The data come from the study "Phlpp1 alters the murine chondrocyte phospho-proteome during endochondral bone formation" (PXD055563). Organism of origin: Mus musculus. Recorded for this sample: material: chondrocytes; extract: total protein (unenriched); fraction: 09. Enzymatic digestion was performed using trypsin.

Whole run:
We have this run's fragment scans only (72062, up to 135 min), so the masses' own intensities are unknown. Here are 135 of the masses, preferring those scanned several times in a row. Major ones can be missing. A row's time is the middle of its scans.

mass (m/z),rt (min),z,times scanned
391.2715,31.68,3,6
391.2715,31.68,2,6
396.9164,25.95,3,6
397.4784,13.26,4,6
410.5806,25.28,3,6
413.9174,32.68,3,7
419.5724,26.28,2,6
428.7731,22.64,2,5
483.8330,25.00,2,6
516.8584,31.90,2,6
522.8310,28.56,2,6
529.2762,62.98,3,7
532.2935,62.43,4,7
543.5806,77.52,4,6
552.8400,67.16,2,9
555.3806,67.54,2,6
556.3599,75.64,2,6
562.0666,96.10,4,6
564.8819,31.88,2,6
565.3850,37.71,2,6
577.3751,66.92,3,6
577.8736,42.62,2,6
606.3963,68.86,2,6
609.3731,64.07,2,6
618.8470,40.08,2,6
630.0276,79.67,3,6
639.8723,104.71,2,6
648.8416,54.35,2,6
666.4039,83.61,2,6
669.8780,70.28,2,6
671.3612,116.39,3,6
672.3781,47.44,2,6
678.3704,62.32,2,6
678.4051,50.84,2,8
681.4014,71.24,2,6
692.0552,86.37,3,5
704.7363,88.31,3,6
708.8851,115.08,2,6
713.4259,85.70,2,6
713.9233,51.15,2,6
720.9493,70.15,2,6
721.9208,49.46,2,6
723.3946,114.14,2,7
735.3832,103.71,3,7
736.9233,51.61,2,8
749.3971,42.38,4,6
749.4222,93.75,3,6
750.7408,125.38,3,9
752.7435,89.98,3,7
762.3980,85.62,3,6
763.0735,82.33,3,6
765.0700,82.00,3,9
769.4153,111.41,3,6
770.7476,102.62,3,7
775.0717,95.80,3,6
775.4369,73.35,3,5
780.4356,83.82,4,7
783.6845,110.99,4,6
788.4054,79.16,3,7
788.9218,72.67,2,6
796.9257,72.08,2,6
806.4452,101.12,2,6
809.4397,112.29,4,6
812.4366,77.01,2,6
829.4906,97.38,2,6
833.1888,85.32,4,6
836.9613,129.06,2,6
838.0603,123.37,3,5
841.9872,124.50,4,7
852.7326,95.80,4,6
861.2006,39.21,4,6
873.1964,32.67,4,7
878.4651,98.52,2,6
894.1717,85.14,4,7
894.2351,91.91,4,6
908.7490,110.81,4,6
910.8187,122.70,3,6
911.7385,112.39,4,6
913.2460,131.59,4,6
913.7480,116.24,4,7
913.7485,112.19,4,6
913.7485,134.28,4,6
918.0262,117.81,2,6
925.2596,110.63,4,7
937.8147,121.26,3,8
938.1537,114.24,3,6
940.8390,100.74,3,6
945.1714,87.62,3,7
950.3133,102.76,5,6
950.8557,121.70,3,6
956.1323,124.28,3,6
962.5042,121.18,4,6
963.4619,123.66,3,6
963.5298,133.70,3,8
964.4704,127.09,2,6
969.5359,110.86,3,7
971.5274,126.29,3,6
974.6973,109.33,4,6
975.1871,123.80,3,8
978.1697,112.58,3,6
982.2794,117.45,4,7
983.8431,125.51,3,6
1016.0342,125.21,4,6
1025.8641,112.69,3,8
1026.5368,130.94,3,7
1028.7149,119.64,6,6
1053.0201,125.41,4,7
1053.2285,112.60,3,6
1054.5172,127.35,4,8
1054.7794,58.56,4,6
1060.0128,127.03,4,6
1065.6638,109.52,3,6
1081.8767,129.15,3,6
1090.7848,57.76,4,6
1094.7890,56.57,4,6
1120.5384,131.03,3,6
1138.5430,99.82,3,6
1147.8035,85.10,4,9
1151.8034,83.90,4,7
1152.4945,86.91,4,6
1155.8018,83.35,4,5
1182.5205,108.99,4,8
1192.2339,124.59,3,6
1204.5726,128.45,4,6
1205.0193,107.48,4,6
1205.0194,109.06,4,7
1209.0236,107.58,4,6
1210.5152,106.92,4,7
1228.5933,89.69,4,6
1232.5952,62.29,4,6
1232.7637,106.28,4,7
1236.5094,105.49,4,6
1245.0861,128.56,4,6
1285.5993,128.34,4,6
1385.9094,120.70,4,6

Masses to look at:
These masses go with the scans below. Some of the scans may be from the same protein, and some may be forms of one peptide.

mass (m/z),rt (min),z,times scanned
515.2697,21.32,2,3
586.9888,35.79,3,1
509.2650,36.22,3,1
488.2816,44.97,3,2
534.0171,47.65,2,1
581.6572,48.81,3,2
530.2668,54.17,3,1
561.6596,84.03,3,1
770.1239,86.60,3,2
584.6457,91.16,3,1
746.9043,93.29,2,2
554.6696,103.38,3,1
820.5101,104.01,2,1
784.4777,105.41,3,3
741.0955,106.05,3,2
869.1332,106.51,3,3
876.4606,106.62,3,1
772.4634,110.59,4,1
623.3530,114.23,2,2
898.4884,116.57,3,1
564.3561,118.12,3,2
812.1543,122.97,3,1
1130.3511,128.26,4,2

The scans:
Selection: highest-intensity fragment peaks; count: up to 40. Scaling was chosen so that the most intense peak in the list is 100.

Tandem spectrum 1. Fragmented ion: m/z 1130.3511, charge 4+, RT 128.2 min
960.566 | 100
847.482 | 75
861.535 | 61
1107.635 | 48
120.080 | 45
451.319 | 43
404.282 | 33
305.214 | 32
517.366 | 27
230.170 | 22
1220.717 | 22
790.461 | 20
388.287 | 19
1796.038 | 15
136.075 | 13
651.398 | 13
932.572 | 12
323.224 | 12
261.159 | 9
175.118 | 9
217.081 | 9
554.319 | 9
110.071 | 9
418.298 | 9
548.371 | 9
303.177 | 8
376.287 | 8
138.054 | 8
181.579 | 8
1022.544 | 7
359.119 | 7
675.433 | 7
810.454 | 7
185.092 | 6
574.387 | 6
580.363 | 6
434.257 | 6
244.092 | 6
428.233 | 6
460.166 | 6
Annotated peaks: 451.319: y1+ | 580.363: y2+ | 651.398: y3+ | 861.535: y5+ | 1796.038: y10+ | 404.282: b1+ | 517.366: b2+ | 574.387: b3+ | 675.433: b4+ | 790.461: b5+ | 847.482: b6+ | 960.566: b7+ | 1107.635: b8+ | 1220.717: b9+ | 376.287: a1+ | 932.572: a7+ | 185.092: int SP | 217.081: int TD | 244.092: int DQ | 261.159: int LF | 359.119: int DQD | 460.166: int DTDQ | 120.080: F immonium | 136.075: Y immonium | 305.214: intact tag
Assignment: (tmtpro)-VLGTDGLFLFSSLDTDQDMYISPEEFK(tmtpro)PIAEK(tmtpro)
How sure: 90%
Protein: Selenoprotein N (Selenon, D3Z2R5)

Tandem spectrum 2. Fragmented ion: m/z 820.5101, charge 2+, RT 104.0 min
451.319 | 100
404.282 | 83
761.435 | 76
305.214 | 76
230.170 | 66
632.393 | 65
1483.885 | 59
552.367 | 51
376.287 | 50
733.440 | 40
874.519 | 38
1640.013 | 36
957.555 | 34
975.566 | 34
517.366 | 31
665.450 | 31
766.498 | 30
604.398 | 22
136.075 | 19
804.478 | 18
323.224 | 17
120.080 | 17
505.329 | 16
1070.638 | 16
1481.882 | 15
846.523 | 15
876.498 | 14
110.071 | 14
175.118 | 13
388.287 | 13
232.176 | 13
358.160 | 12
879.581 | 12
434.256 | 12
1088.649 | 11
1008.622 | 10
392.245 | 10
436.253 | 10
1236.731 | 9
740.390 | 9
Annotated peaks: 451.319: y1+ | 552.367: y2+ | 665.450: y3+ | 766.498: y4+ | 879.581: y5+ | 1008.622: y6+ | 1236.731: y8+ | 404.282: b1+ | 517.366: b2+ | 632.393: b3+ | 761.435: b4+ | 874.519: b5+ | 975.566: b6+ | 1088.649: b7+ | 957.555: b6-H2O+ | 1070.638: b7-H2O+ | 376.287: a1+ | 604.398: a3+ | 733.440: a4+ | 846.523: a5+ | 1640.013: prec+ | 358.160: int LDE | 305.214: intact tag
Assignment: (tmtpro)-VLDELTLTK(tmtpro)
How sure: 99%
Protein: Keratin, type I cytoskeletal 10 (KRT10, P13645, Homo sapiens) (or a close relative), a common contaminant

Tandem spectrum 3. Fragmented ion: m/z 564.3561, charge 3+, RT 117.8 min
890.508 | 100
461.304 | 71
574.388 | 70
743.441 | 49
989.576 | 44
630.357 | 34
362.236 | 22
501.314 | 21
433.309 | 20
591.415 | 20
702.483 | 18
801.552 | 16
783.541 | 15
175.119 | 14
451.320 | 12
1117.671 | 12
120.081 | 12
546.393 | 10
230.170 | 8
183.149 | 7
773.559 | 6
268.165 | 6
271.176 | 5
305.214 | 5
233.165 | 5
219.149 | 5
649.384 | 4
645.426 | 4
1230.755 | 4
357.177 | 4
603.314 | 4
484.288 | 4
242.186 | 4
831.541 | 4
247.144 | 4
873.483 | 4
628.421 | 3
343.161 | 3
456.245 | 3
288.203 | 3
Annotated peaks: 175.119: y1+ | 288.203: y2+ | 501.314: y4+ | 630.357: y5+ | 743.441: y6+ | 890.508: y7+ | 989.576: y8+ | 702.483: b4+ | 801.552: b5+ | 271.176: y2-NH3+ | 484.288: y4-NH3+ | 873.483: y7-NH3+ | 783.541: b5-H2O+ | 242.186: a3+ | 773.559: a5+ | 219.149: int VF-CO | 247.144: int VF | 343.161: int ENV | 357.177: int LEN | 456.245: int LENV | 546.393: int LK(tmtpro) | 120.081: F immonium | 305.214: intact tag
Assignment: GVLK(tmtpro)VFLENVIR
How sure: 99%
Protein: Histone H4 (H4c1, P62806)

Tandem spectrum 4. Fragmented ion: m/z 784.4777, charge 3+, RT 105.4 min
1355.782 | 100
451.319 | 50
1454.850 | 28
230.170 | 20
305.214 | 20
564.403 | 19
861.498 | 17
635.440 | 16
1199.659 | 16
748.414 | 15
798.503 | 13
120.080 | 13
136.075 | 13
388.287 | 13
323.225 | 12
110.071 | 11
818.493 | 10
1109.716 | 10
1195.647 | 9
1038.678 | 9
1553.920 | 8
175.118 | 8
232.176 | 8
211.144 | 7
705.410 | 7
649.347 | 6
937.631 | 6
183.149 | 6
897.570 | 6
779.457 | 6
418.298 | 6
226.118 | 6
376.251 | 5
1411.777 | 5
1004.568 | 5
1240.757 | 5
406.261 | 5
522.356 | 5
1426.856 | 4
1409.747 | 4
Annotated peaks: 451.319: y1+ | 564.403: y2+ | 635.440: y3+ | 798.503: y4+ | 897.570: y5+ | 937.631: b3+ | 1038.678: b4+ | 1109.716: b5+ | 1240.757: b6+ | 1355.782: b7+ | 1454.850: b8+ | 1553.920: b9+ | 1426.856: a8+ | 136.075: Y immonium | 305.214: intact tag
Assignment: (tmtpro)-K(tmtpro)TVTAMDVVYALK(tmtpro)
How sure: 95%
Protein: Histone H4 (H4c1, P62806)

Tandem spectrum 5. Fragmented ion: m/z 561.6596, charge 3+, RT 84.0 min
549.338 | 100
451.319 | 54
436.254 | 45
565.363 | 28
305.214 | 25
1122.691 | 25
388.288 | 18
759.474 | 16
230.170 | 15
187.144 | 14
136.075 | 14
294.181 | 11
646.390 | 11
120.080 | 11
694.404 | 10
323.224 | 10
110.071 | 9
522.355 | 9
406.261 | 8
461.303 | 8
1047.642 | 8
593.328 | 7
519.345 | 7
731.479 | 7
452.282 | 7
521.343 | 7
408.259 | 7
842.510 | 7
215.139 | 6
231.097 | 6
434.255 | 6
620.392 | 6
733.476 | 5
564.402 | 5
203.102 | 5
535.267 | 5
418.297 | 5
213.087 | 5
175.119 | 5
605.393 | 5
Annotated peaks: 451.319: y1+ | 565.363: y2+ | 694.404: y3+ | 436.254: b1+ | 549.338: b2+ | 646.390: b3+ | 759.474: b4+ | 842.510: b5-H2O+ | 408.259: a1+ | 521.343: a2+ | 731.479: a4+ | 187.144: int LT-CO | 203.102: int TE-CO | 213.087: int TE-H2O | 215.139: int LT | 231.097: int TE | 305.214: intact tag
Assignment: (tmtpro)-MLPLTEENK(tmtpro)
How sure: 99%
Protein: tRNA pseudouridine synthase Pus10 (Pus10, Q9D3U0)

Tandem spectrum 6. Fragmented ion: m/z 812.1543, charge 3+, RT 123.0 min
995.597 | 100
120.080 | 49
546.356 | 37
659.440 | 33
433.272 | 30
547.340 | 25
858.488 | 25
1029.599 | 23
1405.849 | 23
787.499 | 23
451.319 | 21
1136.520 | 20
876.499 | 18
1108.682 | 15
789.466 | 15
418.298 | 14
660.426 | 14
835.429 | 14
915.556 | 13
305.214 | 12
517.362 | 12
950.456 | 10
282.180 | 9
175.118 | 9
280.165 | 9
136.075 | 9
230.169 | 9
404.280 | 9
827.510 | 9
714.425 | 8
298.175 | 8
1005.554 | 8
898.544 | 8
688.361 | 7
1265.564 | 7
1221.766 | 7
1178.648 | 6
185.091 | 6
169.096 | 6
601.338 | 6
Annotated peaks: 175.118: y1+ | 601.338: y5+ | 714.425: y6+ | 827.510: y7+ | 898.544: y8+ | 995.597: y9+ | 1108.682: y10+ | 1221.766: y11+ | 1405.849: y13+ | 433.272: b1+ | 546.356: b2+ | 659.440: b3+ | 787.499: b4+ | 915.556: b5+ | 1029.599: b6+ | 169.096: int PA | 185.091: int PS | 280.165: int PSL-H2O | 282.180: int LPA | 298.175: int PSL | 305.214: intact tag
Assignment: (tmtpro)-QIIQQNPSLLPALLQQIGR
How sure: 99%
Protein: UV excision repair protein RAD23 homolog B (Rad23b, P54728)

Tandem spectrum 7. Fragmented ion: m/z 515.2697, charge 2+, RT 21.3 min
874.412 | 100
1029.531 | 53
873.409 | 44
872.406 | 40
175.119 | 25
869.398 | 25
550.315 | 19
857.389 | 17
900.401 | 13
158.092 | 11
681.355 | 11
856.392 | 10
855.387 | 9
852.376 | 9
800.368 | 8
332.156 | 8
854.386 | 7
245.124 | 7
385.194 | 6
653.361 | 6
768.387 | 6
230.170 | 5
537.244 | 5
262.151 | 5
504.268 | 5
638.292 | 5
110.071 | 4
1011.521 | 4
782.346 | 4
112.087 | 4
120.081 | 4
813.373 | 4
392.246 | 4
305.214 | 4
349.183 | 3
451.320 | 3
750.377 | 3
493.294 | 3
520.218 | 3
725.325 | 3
Annotated peaks: 175.119: y1+ | 262.151: y2+ | 349.183: y3+ | 537.244: y5+ | 638.292: y6+ | 392.246: b1+ | 493.294: b2+ | 550.315: b3+ | 681.355: b4+ | 768.387: b5+ | 158.092: y1-NH3+ | 245.124: y2-NH3+ | 332.156: y3-NH3+ | 520.218: y5-NH3+ | 750.377: b5-H2O+ | 653.361: a4+ | 1029.531: prec+ | 112.087: R-NH3 immonium | 305.214: intact tag
Assignment: (tmtpro)-STGMSSR
How sure: 99%
Protein: Caspase-3 (Casp3, P70677)

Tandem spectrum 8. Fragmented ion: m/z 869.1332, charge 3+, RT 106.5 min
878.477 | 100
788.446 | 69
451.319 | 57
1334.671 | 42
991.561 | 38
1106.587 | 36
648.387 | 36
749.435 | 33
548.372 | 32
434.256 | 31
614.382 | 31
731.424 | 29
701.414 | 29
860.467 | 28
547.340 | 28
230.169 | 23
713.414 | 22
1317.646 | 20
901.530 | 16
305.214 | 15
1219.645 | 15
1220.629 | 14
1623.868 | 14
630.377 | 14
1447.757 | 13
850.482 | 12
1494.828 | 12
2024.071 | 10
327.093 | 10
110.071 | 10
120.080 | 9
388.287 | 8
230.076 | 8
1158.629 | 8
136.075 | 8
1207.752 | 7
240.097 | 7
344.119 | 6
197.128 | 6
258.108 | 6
Annotated peaks: 451.319: y1+ | 614.382: y2+ | 701.414: y3+ | 788.446: y4+ | 901.530: y5+ | 1158.629: y7+ | 434.256: b1+ | 547.340: b2+ | 648.387: b3+ | 749.435: b4+ | 878.477: b5+ | 991.561: b6+ | 1106.587: b7+ | 1220.629: b8+ | 1334.671: b9+ | 1447.757: b10+ | 630.377: b3-H2O+ | 731.424: b4-H2O+ | 860.467: b5-H2O+ | 1317.646: b9-NH3+ | 850.482: a5+ | 230.076: int DN | 240.097: int EQ-H2O | 258.108: int EQ | 344.119: int DNN | 136.075: Y immonium | 305.214: intact tag
Assignment: (tmtpro)-ELTTEIDNNIEQISSYK(tmtpro)
How sure: 99%
Protein: Keratin, type I cytoskeletal 10 (KRT10, P13645, Homo sapiens) (or a close relative), a common contaminant

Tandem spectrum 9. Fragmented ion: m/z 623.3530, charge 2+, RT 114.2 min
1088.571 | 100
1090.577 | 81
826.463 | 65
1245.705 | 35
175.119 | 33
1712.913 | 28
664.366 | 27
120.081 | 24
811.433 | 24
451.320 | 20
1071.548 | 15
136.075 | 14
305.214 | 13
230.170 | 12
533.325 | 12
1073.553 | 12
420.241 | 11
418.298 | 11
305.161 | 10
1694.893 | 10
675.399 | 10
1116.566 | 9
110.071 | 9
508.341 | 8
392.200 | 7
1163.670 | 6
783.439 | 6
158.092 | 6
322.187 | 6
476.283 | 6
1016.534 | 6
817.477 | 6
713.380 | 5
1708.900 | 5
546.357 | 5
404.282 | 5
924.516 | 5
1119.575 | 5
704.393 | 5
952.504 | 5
Annotated peaks: 175.119: y1+ | 322.187: y2+ | 713.380: y5+ | 826.463: y6+ | 420.241: b1+ | 533.325: b2+ | 664.366: b3+ | 811.433: b4+ | 924.516: b5+ | 158.092: y1-NH3+ | 305.161: y2-NH3+ | 783.439: a4+ | 1245.705: prec+ | 392.200: int LMF | 120.081: F immonium | 305.214: intact tag
Assignment: (tmtpro)-DLMFIFR
How sure: 85%
Other candidates: (tmtpro)-DIMFLFR (10%)
I/L variants: identical fragment masses.
Protein: Collagenase 3 (Mmp13, P33435) (or a close relative)

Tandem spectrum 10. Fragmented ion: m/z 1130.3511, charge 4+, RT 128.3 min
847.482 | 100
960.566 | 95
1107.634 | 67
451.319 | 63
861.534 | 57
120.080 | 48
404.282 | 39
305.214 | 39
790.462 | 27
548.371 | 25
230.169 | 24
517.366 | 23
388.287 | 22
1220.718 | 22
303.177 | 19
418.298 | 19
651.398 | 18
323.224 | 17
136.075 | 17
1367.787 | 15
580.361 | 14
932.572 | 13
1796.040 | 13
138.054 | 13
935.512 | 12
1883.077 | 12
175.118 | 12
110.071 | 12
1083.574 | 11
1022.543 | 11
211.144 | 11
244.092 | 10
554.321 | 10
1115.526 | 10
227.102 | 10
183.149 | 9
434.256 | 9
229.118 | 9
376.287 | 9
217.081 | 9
The same precursor as scan 1 and at about the same time. Recurring here: scan 1's b7+, b8+, b9+, y1+, y2+, y3+, y5+ and y10+.
Annotated peaks: 451.319: y1+ | 580.361: y2+ | 651.398: y3+ | 861.534: y5+ | 1796.040: y10+ | 1883.077: y11+ | 404.282: b1+ | 517.366: b2+ | 790.462: b5+ | 847.482: b6+ | 960.566: b7+ | 1107.634: b8+ | 1220.718: b9+ | 1367.787: b10+ | 376.287: a1+ | 932.572: a7+ | 183.149: int PI-CO | 211.144: int PI | 217.081: int TD | 227.102: int PE | 229.118: int LD | 244.092: int DQ | 935.512: int PEEFK(tmtpro) | 120.080: F immonium | 136.075: Y immonium | 305.214: intact tag
Assignment: (tmtpro)-VLGTDGLFLFSSLDTDQDMYISPEEFK(tmtpro)PIAEK(tmtpro)
How sure: 90%
Protein: Selenoprotein N (Selenon, D3Z2R5)

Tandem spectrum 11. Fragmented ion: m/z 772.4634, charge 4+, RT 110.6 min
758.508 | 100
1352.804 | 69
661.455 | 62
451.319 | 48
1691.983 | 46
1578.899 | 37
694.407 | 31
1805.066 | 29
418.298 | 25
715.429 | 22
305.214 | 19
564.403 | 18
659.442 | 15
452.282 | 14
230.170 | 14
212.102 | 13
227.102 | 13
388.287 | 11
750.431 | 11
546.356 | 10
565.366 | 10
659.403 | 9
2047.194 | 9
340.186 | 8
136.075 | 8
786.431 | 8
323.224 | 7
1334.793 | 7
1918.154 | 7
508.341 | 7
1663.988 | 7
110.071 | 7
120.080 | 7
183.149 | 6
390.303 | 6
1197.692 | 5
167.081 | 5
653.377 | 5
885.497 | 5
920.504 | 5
Annotated peaks: 451.319: y1+ | 564.403: y2+ | 661.455: y3+ | 758.508: y4+ | 452.282: b1+ | 565.366: b2+ | 694.407: b3+ | 920.504: b5+ | 1352.804: b6+ | 1578.899: b8+ | 1691.983: b9+ | 1805.066: b10+ | 1918.154: b11+ | 2047.194: b12+ | 1334.793: b6-H2O+ | 1663.988: a9+ | 212.102: int PN | 227.102: int EP | 340.186: int LEP | 659.403: int PEK(tmtpro) | 885.497: int PEK(tmtpro)PE | 120.080: F immonium | 305.214: intact tag
Assignment: (tmtpro)-FLEPEK(tmtpro)PELILEAPNPPLK(tmtpro)
How sure: 99%
Protein: tRNA pseudouridine synthase Pus10 (Pus10, Q9D3U0)

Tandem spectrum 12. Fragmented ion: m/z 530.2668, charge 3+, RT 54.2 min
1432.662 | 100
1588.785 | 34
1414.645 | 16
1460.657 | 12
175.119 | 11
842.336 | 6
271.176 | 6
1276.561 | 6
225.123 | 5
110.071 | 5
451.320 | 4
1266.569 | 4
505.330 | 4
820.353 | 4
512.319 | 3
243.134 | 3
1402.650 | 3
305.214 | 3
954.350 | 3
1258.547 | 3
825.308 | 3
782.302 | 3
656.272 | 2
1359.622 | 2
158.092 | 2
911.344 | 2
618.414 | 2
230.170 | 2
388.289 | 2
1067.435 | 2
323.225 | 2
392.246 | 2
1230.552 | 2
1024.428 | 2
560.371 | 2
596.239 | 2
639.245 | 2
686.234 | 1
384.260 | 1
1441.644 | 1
Annotated peaks: 175.119: y1+ | 842.336: y10+ | 392.246: b1+ | 505.330: b2+ | 618.414: b3+ | 158.092: y1-NH3+ | 825.308: y10-NH3+ | 954.350: y11-NH3+ | 1067.435: y12-NH3+ | 1588.785: prec+ | 305.214: intact tag
Assignment: (tmtpro)-SLLEGEGSSGGGGR with a sodium ion in place of a proton (+21.982 Da) (unlocalised)
How sure: 40%
Protein: Keratin, type I cytoskeletal 10 (KRT10, P13645, Homo sapiens) (or a close relative), a common contaminant, if the peptide is right

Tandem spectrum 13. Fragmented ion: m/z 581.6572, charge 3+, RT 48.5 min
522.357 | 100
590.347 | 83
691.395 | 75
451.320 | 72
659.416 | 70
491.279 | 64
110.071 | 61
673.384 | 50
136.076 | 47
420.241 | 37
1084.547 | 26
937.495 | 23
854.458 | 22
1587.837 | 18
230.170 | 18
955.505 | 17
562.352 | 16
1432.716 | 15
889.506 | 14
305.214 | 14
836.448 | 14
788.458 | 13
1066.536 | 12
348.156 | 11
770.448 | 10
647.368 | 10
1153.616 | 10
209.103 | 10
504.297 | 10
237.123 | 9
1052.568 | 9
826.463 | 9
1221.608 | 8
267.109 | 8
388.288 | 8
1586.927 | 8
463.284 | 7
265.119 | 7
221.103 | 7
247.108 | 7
Annotated peaks: 451.320: y1+ | 522.357: y2+ | 659.416: y3+ | 788.458: y4+ | 889.506: y5+ | 1052.568: y6+ | 1153.616: y7+ | 420.241: b1+ | 491.279: b2+ | 590.347: b3+ | 691.395: b4+ | 854.458: b5+ | 955.505: b6+ | 1084.547: b7+ | 1221.608: b8+ | 770.448: y4-H2O+ | 673.384: b4-H2O+ | 836.448: b5-H2O+ | 937.495: b6-H2O+ | 1066.536: b7-H2O+ | 463.284: a2+ | 562.352: a3+ | 826.463: a5+ | 209.103: int HA | 237.123: int TY-CO | 247.108: int TY-H2O | 265.119: int TY | 267.109: int EH | 110.071: H immonium | 136.076: Y immonium | 305.214: intact tag
Assignment: (tmtpro)-DAVTYTEHAK(tmtpro)
How sure: 99%
Protein: Histone H4 (H4c1, P62806)

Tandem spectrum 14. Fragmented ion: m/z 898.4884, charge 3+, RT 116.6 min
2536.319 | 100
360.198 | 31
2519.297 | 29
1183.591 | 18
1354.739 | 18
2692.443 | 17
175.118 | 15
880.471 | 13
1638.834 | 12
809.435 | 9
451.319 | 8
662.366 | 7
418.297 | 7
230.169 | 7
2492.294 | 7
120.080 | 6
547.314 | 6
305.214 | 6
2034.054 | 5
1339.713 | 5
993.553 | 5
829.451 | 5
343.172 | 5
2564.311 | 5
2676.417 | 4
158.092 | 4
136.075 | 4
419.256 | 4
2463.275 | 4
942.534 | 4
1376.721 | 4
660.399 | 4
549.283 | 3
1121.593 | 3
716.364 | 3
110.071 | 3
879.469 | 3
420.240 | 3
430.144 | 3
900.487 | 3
Annotated peaks: 175.118: y1+ | 360.198: y3+ | 716.364: y6+ | 829.451: y7+ | 942.534: y8+ | 1354.739: y12+ | 2034.054: y18+ | 419.256: b1+ | 547.314: b2+ | 660.399: b3+ | 1339.713: b9+ | 1638.834: b12+ | 158.092: y1-NH3+ | 343.172: y3-NH3+ | 305.214: intact tag
Assignment: (tmtpro)-NQILNLTTDNANILLQIDNAR with a sodium ion in place of a proton (+21.982 Da); the site is not settled
How sure: 90%
Protein: Keratin, type I cytoskeletal 10 (KRT10, P13645, Homo sapiens) (or a close relative), a common contaminant

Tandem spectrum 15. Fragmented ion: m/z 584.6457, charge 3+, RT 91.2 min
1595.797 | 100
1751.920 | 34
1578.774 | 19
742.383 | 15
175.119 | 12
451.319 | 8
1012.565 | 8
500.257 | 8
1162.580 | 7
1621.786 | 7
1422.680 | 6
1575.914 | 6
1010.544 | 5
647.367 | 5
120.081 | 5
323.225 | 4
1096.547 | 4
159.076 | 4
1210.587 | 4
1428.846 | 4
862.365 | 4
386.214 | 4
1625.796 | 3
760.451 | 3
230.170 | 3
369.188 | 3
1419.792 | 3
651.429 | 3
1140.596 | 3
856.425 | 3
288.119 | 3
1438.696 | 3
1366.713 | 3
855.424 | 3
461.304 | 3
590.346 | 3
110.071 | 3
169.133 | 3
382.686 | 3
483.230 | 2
Annotated peaks: 175.119: y1+ | 386.214: y3+ | 500.257: y4+ | 742.383: y6+ | 1162.580: y10+ | 461.304: b2+ | 590.346: b3+ | 647.367: b4+ | 760.451: b5+ | 1010.544: b7+ | 1366.713: b10+ | 369.188: y3-NH3+ | 483.230: y4-NH3+ | 862.365: y7-NH3+ | 1751.920: prec+
Assignment: (tmtpro)-GVEGLIDIENPNR, carrying a sodium ion in place of a proton (+21.982 Da) at an undetermined site
How sure: 90%
Protein: 28 kDa heat- and acid-stable phosphoprotein (Pdap1, Q3UHX2)

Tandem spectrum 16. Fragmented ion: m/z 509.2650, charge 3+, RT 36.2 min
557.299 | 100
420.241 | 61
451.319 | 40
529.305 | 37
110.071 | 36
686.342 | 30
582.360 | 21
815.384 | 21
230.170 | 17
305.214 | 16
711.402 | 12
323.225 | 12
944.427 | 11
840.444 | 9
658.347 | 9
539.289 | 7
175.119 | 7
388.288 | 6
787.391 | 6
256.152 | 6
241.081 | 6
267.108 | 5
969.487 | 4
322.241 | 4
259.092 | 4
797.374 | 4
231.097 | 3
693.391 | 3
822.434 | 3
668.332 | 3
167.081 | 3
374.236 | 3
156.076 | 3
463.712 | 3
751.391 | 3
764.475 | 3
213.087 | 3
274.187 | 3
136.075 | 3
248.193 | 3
Annotated peaks: 451.319: y1+ | 582.360: y2+ | 711.402: y3+ | 840.444: y4+ | 969.487: y5+ | 420.241: b1+ | 557.299: b2+ | 686.342: b3+ | 815.384: b4+ | 944.427: b5+ | 693.391: y3-H2O+ | 822.434: y4-H2O+ | 539.289: b2-H2O+ | 668.332: b3-H2O+ | 797.374: b4-H2O+ | 463.712: b5-H2O++ | 529.305: a2+ | 658.347: a3+ | 787.391: a4+ | 231.097: int EE-CO | 241.081: int EE-H2O | 259.092: int EE | 267.108: int HE | 110.071: H immonium | 305.214: intact tag
Assignment: (tmtpro)-N(deam)HEEEMK(tmtpro)
How sure: 99%
Protein: Keratin, type I cytoskeletal 10 (KRT10, P13645, Homo sapiens) (or a close relative), a common contaminant

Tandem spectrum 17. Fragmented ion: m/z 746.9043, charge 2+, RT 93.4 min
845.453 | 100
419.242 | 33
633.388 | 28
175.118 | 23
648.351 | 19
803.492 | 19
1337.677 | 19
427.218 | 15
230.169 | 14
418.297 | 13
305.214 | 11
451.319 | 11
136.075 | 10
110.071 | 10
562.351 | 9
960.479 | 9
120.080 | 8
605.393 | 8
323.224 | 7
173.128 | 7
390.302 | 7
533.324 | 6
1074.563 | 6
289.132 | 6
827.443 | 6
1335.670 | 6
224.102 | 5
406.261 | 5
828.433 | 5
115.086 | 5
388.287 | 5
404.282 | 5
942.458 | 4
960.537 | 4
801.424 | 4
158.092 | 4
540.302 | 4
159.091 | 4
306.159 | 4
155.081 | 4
Annotated peaks: 175.118: y1+ | 306.159: y2+ | 419.242: y3+ | 845.453: y7+ | 960.479: y8+ | 418.297: b1+ | 533.324: b2+ | 648.351: b3+ | 1074.563: b7+ | 158.092: y1-NH3+ | 289.132: y2-NH3+ | 827.443: y7-H2O+ | 828.433: b5-H2O+ | 390.302: a1+ | 427.218: int DPTL | 540.302: int PTLDI | 305.214: intact tag
Assignment: (tmtpro)-LDDPTLDIMR
How sure: 99%
Protein: Collagenase 3 (Mmp13, P33435)

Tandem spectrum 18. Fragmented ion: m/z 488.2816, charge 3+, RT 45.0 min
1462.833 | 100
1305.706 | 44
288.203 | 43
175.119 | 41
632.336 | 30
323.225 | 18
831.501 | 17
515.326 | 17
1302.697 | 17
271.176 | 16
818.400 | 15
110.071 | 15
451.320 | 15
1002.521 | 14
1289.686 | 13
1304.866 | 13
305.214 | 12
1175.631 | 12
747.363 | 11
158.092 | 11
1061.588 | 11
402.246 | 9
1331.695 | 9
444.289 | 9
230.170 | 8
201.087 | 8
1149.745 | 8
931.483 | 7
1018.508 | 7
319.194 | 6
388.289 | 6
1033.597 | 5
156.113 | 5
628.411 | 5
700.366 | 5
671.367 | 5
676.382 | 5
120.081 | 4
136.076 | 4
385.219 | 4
Annotated peaks: 175.119: y1+ | 288.203: y2+ | 402.246: y3+ | 632.336: y5+ | 747.363: y6+ | 818.400: y7+ | 931.483: y8+ | 1002.521: y9+ | 323.225: b3++ | 831.501: b5+ | 1061.588: b7+ | 1175.631: b8+ | 158.092: y1-NH3+ | 271.176: y2-NH3+ | 385.219: y3-NH3+ | 515.326: b2-NH3+ | 628.411: b3-NH3+ | 1033.597: a7+ | 1462.833: prec+ | 305.214: intact tag
Assignment: (tmtpro)-RALADTENLR
How sure: 99%
Protein: GrpE protein homolog 1, mitochondrial (Grpel1, Q99LP6)

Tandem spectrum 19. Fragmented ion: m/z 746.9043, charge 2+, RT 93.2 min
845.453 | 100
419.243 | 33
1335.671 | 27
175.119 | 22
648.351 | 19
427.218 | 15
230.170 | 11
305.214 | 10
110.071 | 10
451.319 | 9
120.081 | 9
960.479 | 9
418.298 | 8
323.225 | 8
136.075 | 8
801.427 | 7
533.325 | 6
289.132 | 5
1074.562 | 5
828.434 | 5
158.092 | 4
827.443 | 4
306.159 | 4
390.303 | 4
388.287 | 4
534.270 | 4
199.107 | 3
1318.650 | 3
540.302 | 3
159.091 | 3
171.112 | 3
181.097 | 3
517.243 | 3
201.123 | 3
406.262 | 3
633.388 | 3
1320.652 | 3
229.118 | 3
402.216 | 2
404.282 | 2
The same precursor as scan 17 and at about the same time. The peaks in common include that scan's b2+, b3+, b7+, y1+, y2+, y3+, y7+ and y8+.
Annotated peaks: 175.119: y1+ | 306.159: y2+ | 419.243: y3+ | 534.270: y4+ | 845.453: y7+ | 960.479: y8+ | 418.298: b1+ | 533.325: b2+ | 648.351: b3+ | 1074.562: b7+ | 158.092: y1-NH3+ | 289.132: y2-NH3+ | 402.216: y3-NH3+ | 517.243: y4-NH3+ | 827.443: y7-H2O+ | 828.434: b5-H2O+ | 390.303: a1+ | 171.112: int PT-CO | 181.097: int PT-H2O | 199.107: int PT | 201.123: int LD-CO | 229.118: int LD | 427.218: int DPTL | 540.302: int PTLDI | 305.214: intact tag
Assignment: (tmtpro)-LDDPTLDIMR
How sure: 99%
Protein: Collagenase 3 (Mmp13, P33435)

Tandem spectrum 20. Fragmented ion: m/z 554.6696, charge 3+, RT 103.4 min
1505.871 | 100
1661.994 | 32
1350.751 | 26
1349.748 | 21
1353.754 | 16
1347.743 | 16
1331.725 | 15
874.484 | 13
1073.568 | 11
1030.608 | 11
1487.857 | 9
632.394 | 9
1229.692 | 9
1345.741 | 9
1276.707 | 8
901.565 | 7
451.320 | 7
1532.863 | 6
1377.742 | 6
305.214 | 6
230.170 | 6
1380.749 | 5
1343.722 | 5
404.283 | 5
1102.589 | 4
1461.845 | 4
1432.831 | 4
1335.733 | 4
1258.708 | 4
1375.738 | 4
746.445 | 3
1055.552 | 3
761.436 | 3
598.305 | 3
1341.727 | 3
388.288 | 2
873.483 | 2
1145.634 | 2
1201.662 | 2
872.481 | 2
Annotated peaks: no ion series assigned
Assignment: no confident match

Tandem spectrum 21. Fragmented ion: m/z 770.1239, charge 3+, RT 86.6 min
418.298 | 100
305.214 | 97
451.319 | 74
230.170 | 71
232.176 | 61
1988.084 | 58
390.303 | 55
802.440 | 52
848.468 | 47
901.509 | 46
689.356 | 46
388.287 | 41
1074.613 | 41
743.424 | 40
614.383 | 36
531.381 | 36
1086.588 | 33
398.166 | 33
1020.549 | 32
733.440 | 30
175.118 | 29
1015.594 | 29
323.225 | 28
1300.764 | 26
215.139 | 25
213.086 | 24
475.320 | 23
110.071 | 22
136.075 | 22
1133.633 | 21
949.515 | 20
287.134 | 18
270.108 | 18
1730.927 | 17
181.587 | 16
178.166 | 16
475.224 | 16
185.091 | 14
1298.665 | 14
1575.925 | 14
Annotated peaks: 451.319: y1+ | 614.383: y2+ | 743.424: y3+ | 1575.925: y8+ | 418.298: b1+ | 531.381: b2+ | 733.440: b4+ | 848.468: b5+ | 949.515: b6+ | 1020.549: b7+ | 1133.633: b8+ | 390.303: a1+ | 136.075: Y immonium | 305.214: intact tag
Assignment: (tmtpro)-ILSDDTALK(tmtpro)EYK(tmtpro)
How sure: 99%
Protein: UV excision repair protein RAD23 homolog B (Rad23b, P54728)

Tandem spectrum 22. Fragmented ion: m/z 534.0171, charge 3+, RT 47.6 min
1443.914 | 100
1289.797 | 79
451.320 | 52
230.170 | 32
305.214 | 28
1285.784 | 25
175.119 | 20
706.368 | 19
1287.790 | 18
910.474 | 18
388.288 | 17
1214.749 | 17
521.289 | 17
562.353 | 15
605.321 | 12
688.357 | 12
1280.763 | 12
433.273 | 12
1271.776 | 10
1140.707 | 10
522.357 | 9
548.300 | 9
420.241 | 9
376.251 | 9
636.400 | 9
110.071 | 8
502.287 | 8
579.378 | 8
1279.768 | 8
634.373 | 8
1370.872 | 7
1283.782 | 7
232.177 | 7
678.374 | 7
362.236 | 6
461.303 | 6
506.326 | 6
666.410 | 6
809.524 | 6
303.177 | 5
Annotated peaks: 451.320: y1+ | 522.357: y2+ | 579.378: y3+ | 636.400: y4+ | 362.236: b1+ | 562.353: y3-NH3+ | 305.214: intact tag
Assignment: (tmtpro)-GLGK(tmtpro)GGAK(tmtpro)
How sure: 90%
Protein: Histone H4 (H4c1, P62806)

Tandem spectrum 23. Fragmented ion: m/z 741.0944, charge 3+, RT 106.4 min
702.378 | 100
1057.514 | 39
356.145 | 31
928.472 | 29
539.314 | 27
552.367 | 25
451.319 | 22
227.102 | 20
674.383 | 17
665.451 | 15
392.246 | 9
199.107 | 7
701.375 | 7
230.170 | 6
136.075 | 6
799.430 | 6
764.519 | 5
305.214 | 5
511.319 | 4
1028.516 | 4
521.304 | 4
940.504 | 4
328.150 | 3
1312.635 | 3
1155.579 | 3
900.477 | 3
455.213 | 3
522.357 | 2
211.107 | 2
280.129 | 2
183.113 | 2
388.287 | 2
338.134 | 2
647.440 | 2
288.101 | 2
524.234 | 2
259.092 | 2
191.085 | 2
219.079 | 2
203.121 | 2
Annotated peaks: 451.319: y1+ | 522.357: y2+ | 539.314: b2+ | 940.504: b7+ | 521.304: b2-H2O+ | 511.319: a2+ | 136.075: Y immonium | 305.214: intact tag
Assignment: (tmtpro)-FSVGSASPSSVLLYAK(tmtpro)
How sure: 90%
Protein: Dihydroxyacetone phosphate acyltransferase (Gnpat, P98192)

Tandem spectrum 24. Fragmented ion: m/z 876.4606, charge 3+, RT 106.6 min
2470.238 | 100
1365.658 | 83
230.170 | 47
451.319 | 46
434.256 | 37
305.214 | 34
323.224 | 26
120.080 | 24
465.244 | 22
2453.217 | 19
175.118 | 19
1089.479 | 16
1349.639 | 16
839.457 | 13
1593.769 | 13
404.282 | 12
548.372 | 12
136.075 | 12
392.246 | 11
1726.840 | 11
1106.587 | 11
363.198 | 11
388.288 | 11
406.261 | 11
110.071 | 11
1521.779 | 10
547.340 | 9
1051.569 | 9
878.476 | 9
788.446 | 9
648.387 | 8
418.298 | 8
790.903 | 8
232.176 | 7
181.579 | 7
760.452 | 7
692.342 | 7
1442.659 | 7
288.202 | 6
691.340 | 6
Annotated peaks: no ion series assigned
Assignment: unknown

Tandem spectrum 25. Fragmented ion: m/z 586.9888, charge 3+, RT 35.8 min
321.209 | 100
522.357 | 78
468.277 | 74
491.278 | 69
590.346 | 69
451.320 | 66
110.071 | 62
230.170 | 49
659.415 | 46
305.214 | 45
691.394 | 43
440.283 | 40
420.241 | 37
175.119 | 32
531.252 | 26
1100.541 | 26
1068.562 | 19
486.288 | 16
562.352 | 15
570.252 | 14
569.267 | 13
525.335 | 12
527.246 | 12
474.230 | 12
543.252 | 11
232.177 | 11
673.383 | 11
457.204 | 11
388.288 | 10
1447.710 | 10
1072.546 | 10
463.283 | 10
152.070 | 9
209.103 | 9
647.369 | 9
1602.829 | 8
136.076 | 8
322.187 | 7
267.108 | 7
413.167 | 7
Annotated peaks: no ion series assigned
Assignment: not identified

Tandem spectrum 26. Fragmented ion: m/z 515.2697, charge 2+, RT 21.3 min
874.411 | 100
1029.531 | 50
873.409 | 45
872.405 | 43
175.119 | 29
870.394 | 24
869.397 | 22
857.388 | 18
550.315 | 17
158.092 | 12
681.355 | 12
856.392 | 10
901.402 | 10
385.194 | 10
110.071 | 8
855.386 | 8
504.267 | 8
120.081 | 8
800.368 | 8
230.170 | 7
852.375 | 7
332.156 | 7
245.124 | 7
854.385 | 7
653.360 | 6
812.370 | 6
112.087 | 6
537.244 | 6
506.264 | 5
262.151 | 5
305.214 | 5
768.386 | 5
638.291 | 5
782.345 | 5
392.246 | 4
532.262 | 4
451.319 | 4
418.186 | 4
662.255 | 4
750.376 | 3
The same precursor as scan 7 and at about the same time. The peaks in common include scan 7's b1+, b3+, b4+, b5+, y1+, y2+, y5+ and y6+.
Annotated peaks: 175.119: y1+ | 262.151: y2+ | 537.244: y5+ | 638.291: y6+ | 392.246: b1+ | 550.315: b3+ | 681.355: b4+ | 768.386: b5+ | 158.092: y1-NH3+ | 245.124: y2-NH3+ | 332.156: y3-NH3+ | 750.376: b5-H2O+ | 653.360: a4+ | 506.264: prec-H2O++ | 1029.531: prec+ | 112.087: R-NH3 immonium | 305.214: intact tag
Assignment: (tmtpro)-STGMSSR
How sure: 99%
Protein: Caspase-3 (Casp3, P70677)

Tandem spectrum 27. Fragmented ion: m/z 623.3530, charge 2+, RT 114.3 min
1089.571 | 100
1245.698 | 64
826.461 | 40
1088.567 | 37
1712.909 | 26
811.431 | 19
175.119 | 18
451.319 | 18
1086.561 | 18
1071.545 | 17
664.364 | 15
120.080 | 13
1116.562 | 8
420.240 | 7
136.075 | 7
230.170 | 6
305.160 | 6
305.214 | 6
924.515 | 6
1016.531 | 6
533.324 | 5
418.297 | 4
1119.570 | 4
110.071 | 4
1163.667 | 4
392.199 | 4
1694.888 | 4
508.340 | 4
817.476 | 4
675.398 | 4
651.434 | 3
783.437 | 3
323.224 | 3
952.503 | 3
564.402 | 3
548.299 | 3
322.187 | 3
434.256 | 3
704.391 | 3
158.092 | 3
The same precursor as scan 9 and at about the same time. Recurring here: that scan's b1+, b2+, b3+, b4+, b5+, y1+, y2+ and y6+.
Annotated peaks: 175.119: y1+ | 322.187: y2+ | 826.461: y6+ | 420.240: b1+ | 533.324: b2+ | 664.364: b3+ | 811.431: b4+ | 924.515: b5+ | 158.092: y1-NH3+ | 305.160: y2-NH3+ | 783.437: a4+ | 1245.698: prec+ | 392.199: int LMF | 120.080: F immonium | 305.214: intact tag
Assignment: (tmtpro)-DLMFIFR
How sure: 85%
Other candidates: (tmtpro)-DIMFLFR (10%)
I/L variants: identical fragment masses.
Protein: Collagenase 3 (Mmp13, P33435) (or a close relative)

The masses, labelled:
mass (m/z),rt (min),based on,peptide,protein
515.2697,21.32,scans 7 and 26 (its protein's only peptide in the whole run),(tmtpro)-STGMSSR,Casp3 (rests on one peptide)
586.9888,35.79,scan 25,no label,-
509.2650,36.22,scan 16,(tmtpro)-N(deam)HEEEMK(tmtpro),"KRT10 of Homo sapiens (or a close relative), a contaminant"
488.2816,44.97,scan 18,(tmtpro)-RALADTENLR,Grpel1
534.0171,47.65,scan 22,(tmtpro)-GLGK(tmtpro)GGAK(tmtpro),H4c1
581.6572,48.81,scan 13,(tmtpro)-DAVTYTEHAK(tmtpro),H4c1
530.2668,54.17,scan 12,(tmtpro)-SLLEGEGSSGGGGR with a sodium ion in place of a proton (+21.982 Da); the site is not settled (only a guess),"KRT10 of Homo sapiens (or a close relative), a contaminant, if the peptide is right"
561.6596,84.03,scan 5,(tmtpro)-MLPLTEENK(tmtpro),Pus10
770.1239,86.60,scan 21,(tmtpro)-ILSDDTALK(tmtpro)EYK(tmtpro),Rad23b
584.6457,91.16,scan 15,"(tmtpro)-GVEGLIDIENPNR and a sodium ion in place of a proton (+21.982 Da), position not fixed by the fragments",Pdap1
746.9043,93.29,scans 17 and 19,(tmtpro)-LDDPTLDIMR,Mmp13
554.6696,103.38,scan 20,no label,-
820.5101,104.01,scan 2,(tmtpro)-VLDELTLTK(tmtpro),"KRT10 of Homo sapiens (or a close relative), a contaminant"
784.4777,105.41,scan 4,(tmtpro)-K(tmtpro)TVTAMDVVYALK(tmtpro),H4c1
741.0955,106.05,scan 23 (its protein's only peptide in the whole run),(tmtpro)-FSVGSASPSSVLLYAK(tmtpro),Gnpat (rests on one peptide)
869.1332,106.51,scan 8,(tmtpro)-ELTTEIDNNIEQISSYK(tmtpro),"KRT10 of Homo sapiens (or a close relative), a contaminant"
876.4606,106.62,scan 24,no label,-
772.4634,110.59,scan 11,(tmtpro)-FLEPEK(tmtpro)PELILEAPNPPLK(tmtpro),Pus10
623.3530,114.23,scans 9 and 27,(tmtpro)-DLMFIFR,Mmp13 (or a close relative)
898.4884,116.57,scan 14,(tmtpro)-NQILNLTTDNANILLQIDNAR with a sodium ion in place of a proton (+21.982 Da) (unlocalised),"KRT10 of Homo sapiens (or a close relative), a contaminant"
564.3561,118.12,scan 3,GVLK(tmtpro)VFLENVIR,H4c1
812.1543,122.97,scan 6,(tmtpro)-QIIQQNPSLLPALLQQIGR,Rad23b
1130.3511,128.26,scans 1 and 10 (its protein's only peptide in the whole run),(tmtpro)-VLGTDGLFLFSSLDTDQDMYISPEEFK(tmtpro)PIAEK(tmtpro),Selenon (rests on one peptide)

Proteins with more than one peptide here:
- Scans 2, 8, 14 and 16: 4 peptides of Keratin, type I cytoskeletal 10 (KRT10, P13645, Homo sapiens), a common contaminant. These scans cover residues 208-228, 258-266, 286-292 and 346-362 of its 584 residues. 1 of the peptides could also come from a close relative. Scan 12 may belong here too.
- Scans 3, 4, 13 and 22: 4 peptides of Histone H4 (H4c1, P62806). These scans cover residues 10-17, 57-78 and 80-92 of its 103 residues.
- Scans 5 and 11: 2 peptides of tRNA pseudouridine synthase Pus10 (Pus10, Q9D3U0). These scans cover residues 1-9 and 51-69 of its 527 residues.
- Scans 6 and 21: 2 peptides of UV excision repair protein RAD23 homolog B (Rad23b, P54728). These scans cover residues 52-63 and 290-308 of its 416 residues.
- Scans 9, 17, 19 and 27: 2 peptides of Collagenase 3 (Mmp13, P33435). These scans cover residues 84-93 and 345-351 of its 472 residues. 1 of the peptides could also come from a close relative.